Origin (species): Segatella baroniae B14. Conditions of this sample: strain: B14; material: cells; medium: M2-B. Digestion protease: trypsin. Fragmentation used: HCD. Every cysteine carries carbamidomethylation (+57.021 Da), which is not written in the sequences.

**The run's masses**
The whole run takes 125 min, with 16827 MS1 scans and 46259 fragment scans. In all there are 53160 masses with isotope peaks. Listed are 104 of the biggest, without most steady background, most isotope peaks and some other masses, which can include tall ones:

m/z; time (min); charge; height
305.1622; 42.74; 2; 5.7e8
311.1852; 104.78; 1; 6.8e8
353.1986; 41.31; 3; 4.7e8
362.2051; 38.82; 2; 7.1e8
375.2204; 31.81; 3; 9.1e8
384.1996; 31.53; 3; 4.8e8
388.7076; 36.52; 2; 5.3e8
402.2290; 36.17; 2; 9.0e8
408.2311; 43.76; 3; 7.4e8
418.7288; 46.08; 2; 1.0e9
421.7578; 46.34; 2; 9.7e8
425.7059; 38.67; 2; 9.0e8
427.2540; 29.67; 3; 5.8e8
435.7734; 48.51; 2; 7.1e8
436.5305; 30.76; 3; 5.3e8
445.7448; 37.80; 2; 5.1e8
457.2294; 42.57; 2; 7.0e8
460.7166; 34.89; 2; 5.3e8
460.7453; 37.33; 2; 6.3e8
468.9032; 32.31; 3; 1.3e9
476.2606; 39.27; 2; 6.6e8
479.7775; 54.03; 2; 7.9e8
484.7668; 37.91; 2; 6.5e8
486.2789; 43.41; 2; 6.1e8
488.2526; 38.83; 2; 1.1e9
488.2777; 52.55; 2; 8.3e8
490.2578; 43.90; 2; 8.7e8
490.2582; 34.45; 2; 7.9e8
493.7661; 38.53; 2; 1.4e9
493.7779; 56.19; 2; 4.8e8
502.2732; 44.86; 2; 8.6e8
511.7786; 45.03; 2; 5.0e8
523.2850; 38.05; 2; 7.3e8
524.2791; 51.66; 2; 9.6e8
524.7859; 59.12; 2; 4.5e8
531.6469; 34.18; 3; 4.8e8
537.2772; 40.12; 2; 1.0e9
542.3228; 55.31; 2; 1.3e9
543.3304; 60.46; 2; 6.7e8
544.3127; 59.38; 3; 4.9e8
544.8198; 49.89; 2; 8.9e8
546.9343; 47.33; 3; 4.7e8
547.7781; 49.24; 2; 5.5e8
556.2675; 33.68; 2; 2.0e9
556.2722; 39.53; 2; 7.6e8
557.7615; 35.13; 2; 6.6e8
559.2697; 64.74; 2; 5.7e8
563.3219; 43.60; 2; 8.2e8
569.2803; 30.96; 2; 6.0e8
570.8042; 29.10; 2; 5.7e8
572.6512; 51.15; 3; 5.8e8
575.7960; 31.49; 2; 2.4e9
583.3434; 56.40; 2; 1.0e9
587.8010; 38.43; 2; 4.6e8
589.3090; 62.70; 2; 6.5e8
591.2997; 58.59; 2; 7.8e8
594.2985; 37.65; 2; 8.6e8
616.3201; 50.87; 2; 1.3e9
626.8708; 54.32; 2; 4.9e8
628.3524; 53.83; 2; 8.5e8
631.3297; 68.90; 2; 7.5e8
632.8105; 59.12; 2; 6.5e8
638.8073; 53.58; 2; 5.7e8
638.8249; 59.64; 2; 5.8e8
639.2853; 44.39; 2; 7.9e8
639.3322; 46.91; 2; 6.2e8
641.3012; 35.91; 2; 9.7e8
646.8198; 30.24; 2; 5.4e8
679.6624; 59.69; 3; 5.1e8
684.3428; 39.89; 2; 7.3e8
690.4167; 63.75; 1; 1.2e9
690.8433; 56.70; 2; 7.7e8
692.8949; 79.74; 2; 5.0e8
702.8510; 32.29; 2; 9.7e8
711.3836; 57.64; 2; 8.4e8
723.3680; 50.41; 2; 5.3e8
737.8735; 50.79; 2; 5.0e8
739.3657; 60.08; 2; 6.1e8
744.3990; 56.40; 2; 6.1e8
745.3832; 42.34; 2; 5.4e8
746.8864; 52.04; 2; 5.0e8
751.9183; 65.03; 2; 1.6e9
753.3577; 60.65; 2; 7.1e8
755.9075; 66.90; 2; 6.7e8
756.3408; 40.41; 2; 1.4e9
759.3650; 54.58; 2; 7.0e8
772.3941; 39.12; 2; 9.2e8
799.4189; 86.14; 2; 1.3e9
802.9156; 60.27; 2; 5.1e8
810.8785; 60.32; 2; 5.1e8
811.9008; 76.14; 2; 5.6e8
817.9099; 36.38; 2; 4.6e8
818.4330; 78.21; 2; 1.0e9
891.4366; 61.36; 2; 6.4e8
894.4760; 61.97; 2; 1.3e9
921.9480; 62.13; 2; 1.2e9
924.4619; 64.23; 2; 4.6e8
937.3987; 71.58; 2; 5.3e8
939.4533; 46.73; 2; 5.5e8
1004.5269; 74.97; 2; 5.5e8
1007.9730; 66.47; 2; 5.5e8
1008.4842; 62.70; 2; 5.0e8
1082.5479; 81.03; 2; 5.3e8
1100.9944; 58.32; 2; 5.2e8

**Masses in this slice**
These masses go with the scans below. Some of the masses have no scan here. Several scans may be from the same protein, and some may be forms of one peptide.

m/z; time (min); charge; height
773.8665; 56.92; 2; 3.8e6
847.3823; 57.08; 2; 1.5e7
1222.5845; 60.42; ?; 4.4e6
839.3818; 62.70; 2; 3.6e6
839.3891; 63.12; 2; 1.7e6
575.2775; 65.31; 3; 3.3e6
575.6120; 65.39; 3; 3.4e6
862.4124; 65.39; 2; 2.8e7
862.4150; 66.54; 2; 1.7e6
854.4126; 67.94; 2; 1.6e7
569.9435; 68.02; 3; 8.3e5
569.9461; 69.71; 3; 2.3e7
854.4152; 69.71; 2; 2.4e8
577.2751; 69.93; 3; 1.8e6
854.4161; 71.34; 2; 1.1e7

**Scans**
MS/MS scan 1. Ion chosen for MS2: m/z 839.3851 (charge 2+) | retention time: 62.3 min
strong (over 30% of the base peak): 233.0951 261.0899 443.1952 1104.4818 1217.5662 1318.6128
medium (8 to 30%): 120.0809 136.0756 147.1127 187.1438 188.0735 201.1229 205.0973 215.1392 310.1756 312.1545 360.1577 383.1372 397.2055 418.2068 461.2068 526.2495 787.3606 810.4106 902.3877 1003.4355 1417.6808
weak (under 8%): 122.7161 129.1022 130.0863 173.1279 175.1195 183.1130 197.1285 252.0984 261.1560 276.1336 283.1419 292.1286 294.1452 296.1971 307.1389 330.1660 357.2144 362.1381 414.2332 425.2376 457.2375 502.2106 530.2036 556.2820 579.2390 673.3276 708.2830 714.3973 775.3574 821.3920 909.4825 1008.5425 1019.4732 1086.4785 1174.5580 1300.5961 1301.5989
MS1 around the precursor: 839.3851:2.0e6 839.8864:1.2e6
Peptide: MEVTITTDNFESYK (secure, 99%)
Source protein: Thioredoxin (trx, D8DVT8, Segatella baroniae)
Peak annotations:
120.0809 immonium F
129.1022 y1-H2O
130.0863 y1-NH3
136.0756 immonium Y
147.1127 y1
173.1279 int(VT-CO)
183.1130 int(VT-H2O)
187.1438 int(TI-CO)
197.1285 int(TI-H2O)
201.1229 int(VT)
215.1392 int(TI)
233.0951 a2
261.0899 b2
310.1756 y2
312.1545 int(EVT-H2O)
330.1660 int(EVT)
360.1577 b3
397.2055 y3
443.1952 b4-H2O
461.2068 b4
526.2495 y4
556.2820 b5-H2O
787.3606 y6
902.3877 y7
1003.4355 y8
1086.4785 y9-H2O
1104.4818 y9
1217.5662 y10
1300.5961 y11-H2O
1301.5989 y11-NH3
1318.6128 y11
1417.6808 y12

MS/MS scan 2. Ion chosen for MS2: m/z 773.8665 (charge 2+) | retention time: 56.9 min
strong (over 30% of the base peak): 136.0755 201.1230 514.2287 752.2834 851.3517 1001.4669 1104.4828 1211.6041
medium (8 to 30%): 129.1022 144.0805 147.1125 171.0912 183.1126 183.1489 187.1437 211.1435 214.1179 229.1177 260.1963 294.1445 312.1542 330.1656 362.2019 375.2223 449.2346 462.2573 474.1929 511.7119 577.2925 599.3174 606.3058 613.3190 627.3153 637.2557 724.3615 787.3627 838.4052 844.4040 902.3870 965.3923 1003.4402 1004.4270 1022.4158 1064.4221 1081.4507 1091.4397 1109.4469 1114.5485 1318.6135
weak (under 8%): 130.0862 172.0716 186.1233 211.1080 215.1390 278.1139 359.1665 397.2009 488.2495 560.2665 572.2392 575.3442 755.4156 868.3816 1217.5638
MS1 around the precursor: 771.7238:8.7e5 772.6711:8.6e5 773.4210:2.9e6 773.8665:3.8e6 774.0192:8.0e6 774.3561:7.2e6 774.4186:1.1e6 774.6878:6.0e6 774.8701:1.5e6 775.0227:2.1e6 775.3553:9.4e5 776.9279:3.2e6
Against scan 1, the neutral mass is about 131.04 Da lighter. The peaks in common include that scan's y1, y6, y7, y8, y9, y10 and y11. Moved by the same mass: scan 1's b3 to 229.1177 (b2 here), b4 to 330.1656 (b3 here).
Peptide: EVTITTDNFESYK (secure, 99%)
Source protein: Thioredoxin (trx, D8DVT8, Segatella baroniae)
Peak annotations:
129.1022 y1-H2O
130.0862 y1-NH3
136.0755 immonium Y
147.1125 y1
201.1230 a2
211.1080 b2-H2O
229.1177 b2
312.1542 b3-H2O
330.1656 b3
787.3627 y6
902.3870 y7
1003.4402 y8
1104.4828 y9
1217.5638 y10
1318.6135 y11
Likely interfering peptide: RSDDYDVNGSPLYNFQSSQK (3+, m/z 774.02): b3 359.1665, y3 362.2019, y4 449.2346, b4 474.1929, y5 577.2925, b5 637.2557, y6 724.3615, b6 752.2834, y7 838.4052, b7 851.3517, b8 965.3923, y8 1001.4669, b9 1022.4158, b10 1109.4469, y9 1114.5485, y10 1211.6041

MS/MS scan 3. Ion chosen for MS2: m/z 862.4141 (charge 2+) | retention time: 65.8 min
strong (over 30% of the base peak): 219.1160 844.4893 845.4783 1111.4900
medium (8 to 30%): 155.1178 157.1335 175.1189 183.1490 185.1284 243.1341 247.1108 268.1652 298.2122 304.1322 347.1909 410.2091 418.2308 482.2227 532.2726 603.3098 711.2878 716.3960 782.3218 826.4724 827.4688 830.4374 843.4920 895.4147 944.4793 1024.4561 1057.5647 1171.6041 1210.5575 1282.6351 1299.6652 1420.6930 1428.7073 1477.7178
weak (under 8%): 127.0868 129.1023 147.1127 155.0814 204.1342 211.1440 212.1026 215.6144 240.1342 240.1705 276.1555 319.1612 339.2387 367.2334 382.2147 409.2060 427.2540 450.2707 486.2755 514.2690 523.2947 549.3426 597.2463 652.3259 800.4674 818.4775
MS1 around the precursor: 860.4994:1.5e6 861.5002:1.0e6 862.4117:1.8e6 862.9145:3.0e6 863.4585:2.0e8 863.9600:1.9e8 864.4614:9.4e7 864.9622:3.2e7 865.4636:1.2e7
Peptide: M[Oxidation]VGPIVSELANDYDGK (secure, 99%)
Source protein: Thioredoxin (trx, D8DVT8, Segatella baroniae)
Peak annotations:
129.1023 y1-H2O
147.1127 y1
204.1342 y2
219.1160 a2
240.1342 b3-CH4SO
247.1108 b2
268.1652 int(GPI)
304.1322 b3
319.1612 y3
367.2334 int(VGPI)
450.2707 b5-CH4SO
482.2227 y4
486.2755 a5
514.2690 b5
549.3426 b6-CH4SO
597.2463 y5
711.2878 y6
895.4147 y8
1024.4561 y9
1111.4900 y10
1210.5575 y11
1420.6930 y13
1477.7178 y14

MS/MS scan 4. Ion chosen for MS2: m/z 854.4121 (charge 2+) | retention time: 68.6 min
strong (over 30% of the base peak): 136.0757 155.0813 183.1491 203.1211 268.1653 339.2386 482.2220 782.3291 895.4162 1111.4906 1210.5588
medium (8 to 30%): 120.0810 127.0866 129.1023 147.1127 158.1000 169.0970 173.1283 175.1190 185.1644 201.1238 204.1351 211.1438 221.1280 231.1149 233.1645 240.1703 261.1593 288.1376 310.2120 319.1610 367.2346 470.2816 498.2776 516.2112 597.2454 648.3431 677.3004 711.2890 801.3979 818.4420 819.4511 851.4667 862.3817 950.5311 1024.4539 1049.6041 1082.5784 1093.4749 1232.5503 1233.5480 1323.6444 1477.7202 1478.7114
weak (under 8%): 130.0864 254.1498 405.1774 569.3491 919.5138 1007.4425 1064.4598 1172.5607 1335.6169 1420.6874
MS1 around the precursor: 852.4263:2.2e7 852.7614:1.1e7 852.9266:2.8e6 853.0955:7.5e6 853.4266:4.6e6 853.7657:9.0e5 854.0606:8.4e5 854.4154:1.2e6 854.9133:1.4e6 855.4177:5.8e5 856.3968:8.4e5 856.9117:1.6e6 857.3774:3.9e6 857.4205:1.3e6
Against scan 3, this peptide measures about 16.00 Da lighter. The peaks in common include that scan's y5, y6, y8, y9, y10, y11, y13 and y14. Moved by the same mass: scan 3's b5 to 498.2776.
Peptide: MVGPIVSELANDYDGK (secure, 99%)
Source protein: Thioredoxin (trx, D8DVT8, Segatella baroniae)
Peak annotations:
127.0866 int(GP-CO)
129.1023 y1-H2O
130.0864 y1-NH3
136.0757 immonium Y
147.1127 y1
155.0813 int(GP)
183.1491 int(PI-CO)
203.1211 a2
204.1351 y2
211.1438 int(PI)
231.1149 b2
254.1498 int(VGP)
268.1653 int(GPI)
288.1376 b3
310.2120 int(PIV)
319.1610 y3
367.2346 int(VGPI)
470.2816 a5
482.2220 y4
498.2776 b5
597.2454 y5
711.2890 y6
782.3291 y7
895.4162 y8
1007.4425 y9-NH3
1024.4539 y9
1093.4749 y10-H2O
1111.4906 y10
1210.5588 y11
1323.6444 y12
1420.6874 y13
1477.7202 y14
1478.7114 y14 iso1

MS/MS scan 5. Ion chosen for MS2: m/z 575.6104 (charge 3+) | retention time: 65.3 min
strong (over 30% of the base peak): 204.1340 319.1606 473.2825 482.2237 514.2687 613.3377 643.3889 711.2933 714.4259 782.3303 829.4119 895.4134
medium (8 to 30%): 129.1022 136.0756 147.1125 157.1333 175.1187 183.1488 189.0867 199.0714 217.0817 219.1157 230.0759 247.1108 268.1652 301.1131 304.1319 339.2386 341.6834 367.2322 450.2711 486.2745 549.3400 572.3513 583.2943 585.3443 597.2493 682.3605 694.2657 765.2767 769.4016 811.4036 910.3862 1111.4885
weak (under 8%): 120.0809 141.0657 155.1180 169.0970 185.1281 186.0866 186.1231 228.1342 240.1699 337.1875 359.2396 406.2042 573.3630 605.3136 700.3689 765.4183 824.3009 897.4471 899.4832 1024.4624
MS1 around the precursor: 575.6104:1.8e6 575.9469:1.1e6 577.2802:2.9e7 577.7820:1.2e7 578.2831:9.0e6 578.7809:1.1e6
Peptide: M[Oxidation]VGPIVSELANDYDGK as its M+1 isotope (secure, 99%)
Source protein: Thioredoxin (trx, D8DVT8, Segatella baroniae)
Peak annotations:
129.1022 y1-H2O
136.0756 immonium Y
147.1125 y1
157.1333 int(LA-CO)
185.1281 int(LA)
186.0866 int(AN)
186.1231 y2-H2O
189.0867 int(SE-CO)
199.0714 int(SE-H2O)
204.1340 y2
217.0817 int(SE)
219.1157 a2
230.0759 int(ND)
247.1108 b2
268.1652 int(GPI)
301.1131 int(AND)
304.1319 b3
319.1606 y3
337.1875 b4-CH4SO
367.2322 int(VGPI)
450.2711 b5-CH4SO
482.2237 y4
486.2745 a5
514.2687 b5
549.3400 b6-CH4SO
585.3443 a6
597.2493 y5
613.3377 b6
682.3605 b7-H2O
694.2657 y6-NH3
700.3689 b7
711.2933 y6
765.4183 b8-CH4SO
782.3303 y7
811.4036 b8-H2O
829.4119 b8
895.4134 y8
1024.4624 y9
1111.4885 y10

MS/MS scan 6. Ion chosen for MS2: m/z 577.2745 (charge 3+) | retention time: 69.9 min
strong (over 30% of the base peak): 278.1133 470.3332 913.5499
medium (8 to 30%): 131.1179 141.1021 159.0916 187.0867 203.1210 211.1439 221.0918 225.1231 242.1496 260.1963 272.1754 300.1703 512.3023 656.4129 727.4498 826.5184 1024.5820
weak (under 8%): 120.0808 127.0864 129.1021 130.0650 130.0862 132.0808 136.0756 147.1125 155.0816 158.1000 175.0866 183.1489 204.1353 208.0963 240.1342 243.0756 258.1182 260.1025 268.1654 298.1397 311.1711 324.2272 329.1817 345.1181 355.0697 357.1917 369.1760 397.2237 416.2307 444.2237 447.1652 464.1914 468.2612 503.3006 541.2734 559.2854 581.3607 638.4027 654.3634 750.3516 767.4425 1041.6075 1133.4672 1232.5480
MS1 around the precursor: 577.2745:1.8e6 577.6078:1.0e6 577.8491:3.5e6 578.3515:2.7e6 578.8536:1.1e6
Peptide: MVGPIVSELANDYDGK + a sodium ion in place of a proton (+21.982 Da) (site open) (uncertain, 40%) or none of these (uncertain, 60%)
Source protein: Thioredoxin (trx, D8DVT8, Segatella baroniae), if the peptide is right
Peak annotations:
129.1021 y1-H2O
130.0862 y1-NH3
136.0756 immonium Y
147.1125 y1
203.1210 a2
204.1353 y2
750.3516 y14^2
1133.4672 y10
1232.5480 y11

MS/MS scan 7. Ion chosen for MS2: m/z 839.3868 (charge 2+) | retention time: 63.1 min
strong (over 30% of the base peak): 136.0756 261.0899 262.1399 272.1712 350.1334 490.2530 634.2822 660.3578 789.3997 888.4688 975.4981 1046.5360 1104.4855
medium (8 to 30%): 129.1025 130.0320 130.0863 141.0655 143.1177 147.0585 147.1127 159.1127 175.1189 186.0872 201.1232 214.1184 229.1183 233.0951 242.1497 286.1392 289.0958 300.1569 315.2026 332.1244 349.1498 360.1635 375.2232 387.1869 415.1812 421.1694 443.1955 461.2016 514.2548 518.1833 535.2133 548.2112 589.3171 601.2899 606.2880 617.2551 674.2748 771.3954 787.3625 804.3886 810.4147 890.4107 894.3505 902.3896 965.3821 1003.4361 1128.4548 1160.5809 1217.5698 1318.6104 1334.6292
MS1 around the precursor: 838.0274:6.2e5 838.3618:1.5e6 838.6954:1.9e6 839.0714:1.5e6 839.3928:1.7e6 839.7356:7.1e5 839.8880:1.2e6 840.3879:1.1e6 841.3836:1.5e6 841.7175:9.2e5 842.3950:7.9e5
Same precursor as scan 1. Recurring here: that scan's b4, y1, y6, y7, y8, y9, y10 and y11.
Peptide: MEVTITTDNFESYK (secure, 99%)
Source protein: Thioredoxin (trx, D8DVT8, Segatella baroniae)
Peak annotations:
129.1025 y1-H2O
130.0863 y1-NH3
136.0756 immonium Y
147.1127 y1
233.0951 a2
261.0899 b2
443.1955 b4-H2O
461.2016 b4
787.3625 y6
902.3896 y7
1003.4361 y8
1104.4855 y9
1217.5698 y10
1318.6104 y11

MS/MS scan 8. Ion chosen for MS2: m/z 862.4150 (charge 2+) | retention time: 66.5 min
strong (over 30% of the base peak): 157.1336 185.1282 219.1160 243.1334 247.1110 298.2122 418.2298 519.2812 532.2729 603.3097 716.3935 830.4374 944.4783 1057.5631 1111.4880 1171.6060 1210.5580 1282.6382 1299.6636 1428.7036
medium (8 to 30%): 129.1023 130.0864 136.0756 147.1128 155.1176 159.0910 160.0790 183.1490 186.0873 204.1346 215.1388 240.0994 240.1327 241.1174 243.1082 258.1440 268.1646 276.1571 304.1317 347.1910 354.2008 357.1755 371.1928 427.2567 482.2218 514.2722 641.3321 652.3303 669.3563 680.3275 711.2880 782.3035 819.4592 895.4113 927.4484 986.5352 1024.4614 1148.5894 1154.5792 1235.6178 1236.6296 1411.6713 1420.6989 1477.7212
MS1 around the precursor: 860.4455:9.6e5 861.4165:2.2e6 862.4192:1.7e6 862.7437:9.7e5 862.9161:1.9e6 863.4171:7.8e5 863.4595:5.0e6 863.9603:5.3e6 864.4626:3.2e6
Same precursor as scan 3. The peaks in common include that scan's y4, y6, y8, y9, y10, y11, y13 and y14.
Peptide: M[Oxidation]VGPIVSELANDYDGK (secure, 99%)
Source protein: Thioredoxin (trx, D8DVT8, Segatella baroniae)
Peak annotations:
129.1023 y1-H2O
130.0864 y1-NH3
136.0756 immonium Y
147.1128 y1
204.1346 y2
219.1160 a2
240.1327 b3-CH4SO
247.1110 b2
268.1646 int(GPI)
304.1317 b3
482.2218 y4
514.2722 b5
711.2880 y6
895.4113 y8
1024.4614 y9
1111.4880 y10
1210.5580 y11
1420.6989 y13
1477.7212 y14

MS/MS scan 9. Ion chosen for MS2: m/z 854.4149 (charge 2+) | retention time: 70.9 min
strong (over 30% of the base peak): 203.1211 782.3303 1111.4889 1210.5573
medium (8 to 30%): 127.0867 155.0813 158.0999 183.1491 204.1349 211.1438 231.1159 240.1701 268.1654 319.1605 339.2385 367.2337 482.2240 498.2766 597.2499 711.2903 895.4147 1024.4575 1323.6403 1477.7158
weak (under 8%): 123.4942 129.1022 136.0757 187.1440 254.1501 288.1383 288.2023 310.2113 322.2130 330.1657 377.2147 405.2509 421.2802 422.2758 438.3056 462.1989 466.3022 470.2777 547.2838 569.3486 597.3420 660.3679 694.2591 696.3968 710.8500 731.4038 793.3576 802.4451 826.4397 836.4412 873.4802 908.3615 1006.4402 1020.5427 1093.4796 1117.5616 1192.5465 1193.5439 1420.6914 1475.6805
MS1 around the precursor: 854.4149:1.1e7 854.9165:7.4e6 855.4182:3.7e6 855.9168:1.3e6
The same precursor as scan 4, but 2 min later. The peaks in common include scan 4's y7, y8, y9, y10, y11, y12, y13 and y14.
Peptide: MVGPIVSELANDYDGK (secure, 99%)
Source protein: Thioredoxin (trx, D8DVT8, Segatella baroniae)
Peak annotations:
127.0867 int(GP-CO)
129.1022 y1-H2O
136.0757 immonium Y
155.0813 int(GP)
183.1491 int(PI-CO)
203.1211 a2
204.1349 y2
211.1438 int(PI)
231.1159 b2
254.1501 int(VGP)
268.1654 int(GPI)
288.1383 b3
310.2113 int(PIV)
319.1605 y3
330.1657 int(SEL)
367.2337 int(VGPI)
470.2777 a5
482.2240 y4
498.2766 b5
569.3486 a6
597.2499 y5
597.3420 b6
710.8500 y13^2
711.2903 y6
782.3303 y7
895.4147 y8
1006.4402 y9-H2O
1024.4575 y9
1093.4796 y10-H2O
1111.4889 y10
1192.5465 y11-H2O
1193.5439 y11-H2O iso1
1210.5573 y11
1323.6403 y12
1420.6914 y13
1477.7158 y14

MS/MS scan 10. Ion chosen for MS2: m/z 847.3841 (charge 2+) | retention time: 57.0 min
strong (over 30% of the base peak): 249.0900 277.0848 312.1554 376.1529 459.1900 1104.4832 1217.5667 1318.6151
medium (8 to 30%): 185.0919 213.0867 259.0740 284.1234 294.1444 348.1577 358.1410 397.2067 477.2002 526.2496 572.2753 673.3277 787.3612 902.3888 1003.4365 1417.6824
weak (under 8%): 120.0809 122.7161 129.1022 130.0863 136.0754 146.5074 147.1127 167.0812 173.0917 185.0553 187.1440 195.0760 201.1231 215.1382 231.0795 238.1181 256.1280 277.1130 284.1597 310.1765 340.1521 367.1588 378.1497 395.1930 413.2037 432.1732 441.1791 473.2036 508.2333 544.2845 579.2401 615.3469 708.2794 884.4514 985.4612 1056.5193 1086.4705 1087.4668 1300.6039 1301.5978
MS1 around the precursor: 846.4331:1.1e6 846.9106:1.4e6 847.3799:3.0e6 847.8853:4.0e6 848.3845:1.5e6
Compared with scan 7, the neutral mass is about 15.99 Da heavier. The peaks in common include scan 7's y1, y6, y7, y8, y9, y10 and y11. Moved by the same mass: that scan's b2 to 277.0848, b4 to 477.2002.
Peptide: M[Oxidation]EVTITTDNFESYK (secure, 99%)
Source protein: Thioredoxin (trx, D8DVT8, Segatella baroniae)
Peak annotations:
120.0809 immonium F
129.1022 y1-H2O
130.0863 y1-NH3
136.0754 immonium Y
147.1127 y1
187.1440 int(TI-CO)
201.1231 int(VT)
213.0867 b2-CH4SO
215.1382 int(TI)
249.0900 a2
259.0740 b2-H2O
277.0848 b2
310.1765 y2
312.1554 b3-CH4SO
348.1577 a3
358.1410 b3-H2O
376.1529 b3
397.2067 y3
413.2037 b4-CH4SO
432.1732 int(TTDN)
459.1900 b4-H2O
477.2002 b4
526.2496 y4
572.2753 b5-H2O
787.3612 y6
902.3888 y7
1003.4365 y8
1086.4705 y9-H2O
1087.4668 y9-NH3
1104.4832 y9
1217.5667 y10
1300.6039 y11-H2O
1301.5978 y11-NH3
1318.6151 y11
1417.6824 y12

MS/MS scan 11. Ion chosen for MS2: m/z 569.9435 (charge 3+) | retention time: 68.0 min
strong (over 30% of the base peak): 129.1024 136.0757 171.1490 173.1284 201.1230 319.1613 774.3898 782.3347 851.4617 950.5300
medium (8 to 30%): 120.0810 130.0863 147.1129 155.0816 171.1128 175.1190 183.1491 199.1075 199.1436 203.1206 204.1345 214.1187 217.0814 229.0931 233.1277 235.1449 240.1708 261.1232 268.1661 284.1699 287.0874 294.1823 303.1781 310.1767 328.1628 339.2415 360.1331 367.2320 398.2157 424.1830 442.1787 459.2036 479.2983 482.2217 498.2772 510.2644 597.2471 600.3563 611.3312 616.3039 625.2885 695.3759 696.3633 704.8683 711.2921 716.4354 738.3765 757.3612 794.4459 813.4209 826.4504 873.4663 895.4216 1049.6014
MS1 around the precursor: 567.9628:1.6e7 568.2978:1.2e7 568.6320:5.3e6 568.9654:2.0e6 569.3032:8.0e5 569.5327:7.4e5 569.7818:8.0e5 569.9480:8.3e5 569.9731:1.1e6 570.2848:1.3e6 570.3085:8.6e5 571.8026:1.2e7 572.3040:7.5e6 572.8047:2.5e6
The same neutral mass as scan 4, in a different charge state. Shared peaks include that scan's y1, y2, y3, y4, y5, y6, y7 and y8.
Peptide: MVGPIVSELANDYDGK (secure, 99%)
Source protein: Thioredoxin (trx, D8DVT8, Segatella baroniae)
Peak annotations:
129.1024 y1-H2O
130.0863 y1-NH3
136.0757 immonium Y
147.1129 y1
203.1206 a2
204.1345 y2
268.1661 int(GPI)
319.1613 y3
367.2320 int(VGPI)
482.2217 y4
498.2772 b5
597.2471 y5
711.2921 y6
782.3347 y7
813.4209 b8
895.4216 y8

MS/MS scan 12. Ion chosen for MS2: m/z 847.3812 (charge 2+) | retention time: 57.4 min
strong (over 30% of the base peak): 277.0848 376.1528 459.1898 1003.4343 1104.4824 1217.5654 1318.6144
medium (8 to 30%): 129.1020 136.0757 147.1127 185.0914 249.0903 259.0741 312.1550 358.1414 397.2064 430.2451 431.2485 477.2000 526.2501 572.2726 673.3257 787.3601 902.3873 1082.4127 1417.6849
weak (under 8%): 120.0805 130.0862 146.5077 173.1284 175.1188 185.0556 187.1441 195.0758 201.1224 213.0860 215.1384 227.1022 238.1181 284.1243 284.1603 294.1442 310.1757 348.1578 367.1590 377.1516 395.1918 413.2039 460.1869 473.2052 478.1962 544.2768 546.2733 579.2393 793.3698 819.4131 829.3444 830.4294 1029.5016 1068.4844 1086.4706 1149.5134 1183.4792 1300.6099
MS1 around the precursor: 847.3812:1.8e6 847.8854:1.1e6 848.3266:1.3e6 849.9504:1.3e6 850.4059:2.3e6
Same precursor as scan 10 and at about the same time. Shared peaks include that scan's y4, y6, y7, y8, y9, y10, y11 and y12.
Peptide: M[Oxidation]EVTITTDNFESYK (secure, 99%)
Source protein: Thioredoxin (trx, D8DVT8, Segatella baroniae)
Peak annotations:
120.0805 immonium F
129.1020 y1-H2O
130.0862 y1-NH3
136.0757 immonium Y
147.1127 y1
173.1284 int(VT-CO)
187.1441 int(TI-CO)
201.1224 int(VT)
213.0860 b2-CH4SO
215.1384 int(TI)
249.0903 a2
259.0741 b2-H2O
277.0848 b2
310.1757 y2
312.1550 b3-CH4SO
348.1578 a3
358.1414 b3-H2O
376.1528 b3
397.2064 y3
413.2039 b4-CH4SO
459.1898 b4-H2O
477.2000 b4
478.1962 int(TDNF)
526.2501 y4
572.2726 b5-H2O
787.3601 y6
902.3873 y7
1003.4343 y8
1086.4706 y9-H2O
1104.4824 y9
1217.5654 y10
1300.6099 y11-H2O
1318.6144 y11
1417.6849 y12

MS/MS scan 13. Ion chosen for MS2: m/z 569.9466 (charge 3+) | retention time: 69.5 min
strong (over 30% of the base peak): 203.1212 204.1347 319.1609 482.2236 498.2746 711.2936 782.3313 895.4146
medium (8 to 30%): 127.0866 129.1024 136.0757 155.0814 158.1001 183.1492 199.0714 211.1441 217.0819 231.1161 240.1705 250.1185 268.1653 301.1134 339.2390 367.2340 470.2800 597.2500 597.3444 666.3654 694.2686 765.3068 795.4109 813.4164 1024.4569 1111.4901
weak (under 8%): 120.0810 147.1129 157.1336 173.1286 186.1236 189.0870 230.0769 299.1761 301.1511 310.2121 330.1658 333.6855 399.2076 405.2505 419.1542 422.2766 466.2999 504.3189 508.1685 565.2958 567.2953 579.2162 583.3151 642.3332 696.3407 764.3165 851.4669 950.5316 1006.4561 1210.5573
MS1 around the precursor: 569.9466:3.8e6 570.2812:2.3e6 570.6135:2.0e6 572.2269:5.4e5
Same neutral mass as scan 9, in a different charge state. Recurring here: that scan's y4, y5, y6, y7, y8, y9, y10 and y11.
Peptide: MVGPIVSELANDYDGK (secure, 99%)
Source protein: Thioredoxin (trx, D8DVT8, Segatella baroniae)
Peak annotations:
127.0866 int(GP-CO)
129.1024 y1-H2O
136.0757 immonium Y
147.1129 y1
155.0814 int(GP)
183.1492 int(PI-CO)
186.1236 y2-H2O
189.0870 int(SE-CO)
199.0714 int(SE-H2O)
203.1212 a2
204.1347 y2
211.1441 int(PI)
217.0819 int(SE)
230.0769 int(ND)
231.1161 b2
268.1653 int(GPI)
301.1134 int(AND)
301.1511 y3-H2O
310.2121 int(PIV)
319.1609 y3
330.1658 int(SEL)
367.2340 int(VGPI)
470.2800 a5
482.2236 y4
498.2746 b5
508.1685 int(NDYD)
597.2500 y5
597.3444 b6
666.3654 b7-H2O
694.2686 y6-NH3
711.2936 y6
764.3165 y7-H2O
765.3068 y7-NH3
782.3313 y7
795.4109 b8-H2O
813.4164 b8
895.4146 y8
1006.4561 y9-H2O
1024.4569 y9
1111.4901 y10
1210.5573 y11

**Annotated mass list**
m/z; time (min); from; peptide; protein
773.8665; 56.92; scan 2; EVTITTDNFESYK; trx
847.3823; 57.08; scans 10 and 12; M[Oxidation]EVTITTDNFESYK; trx
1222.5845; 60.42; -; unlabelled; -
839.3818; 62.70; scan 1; MEVTITTDNFESYK; trx
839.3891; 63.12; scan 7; MEVTITTDNFESYK; trx
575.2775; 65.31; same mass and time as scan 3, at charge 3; M[Oxidation]VGPIVSELANDYDGK; trx
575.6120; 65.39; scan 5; M[Oxidation]VGPIVSELANDYDGK as its M+1 isotope; trx
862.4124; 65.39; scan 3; M[Oxidation]VGPIVSELANDYDGK; trx
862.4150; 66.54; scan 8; M[Oxidation]VGPIVSELANDYDGK; trx
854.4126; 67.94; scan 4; MVGPIVSELANDYDGK; trx
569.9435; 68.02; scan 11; MVGPIVSELANDYDGK; trx
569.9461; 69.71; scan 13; MVGPIVSELANDYDGK; trx
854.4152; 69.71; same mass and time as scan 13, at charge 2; MVGPIVSELANDYDGK; trx
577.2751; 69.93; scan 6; MVGPIVSELANDYDGK, carrying a sodium ion in place of a proton (+21.982 Da) at an undetermined site (only a guess); trx, if the peptide is right
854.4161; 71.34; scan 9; MVGPIVSELANDYDGK; trx

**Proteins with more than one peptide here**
- Scans 1, 2, 3, 4, 5, 7, 8, 9, 10, 11, 12 and 13: 3 peptides of Thioredoxin (trx, D8DVT8, Segatella baroniae). These scans cover residues 1-14 and 34-49 of its 104 residues. Scan 6 may belong here too.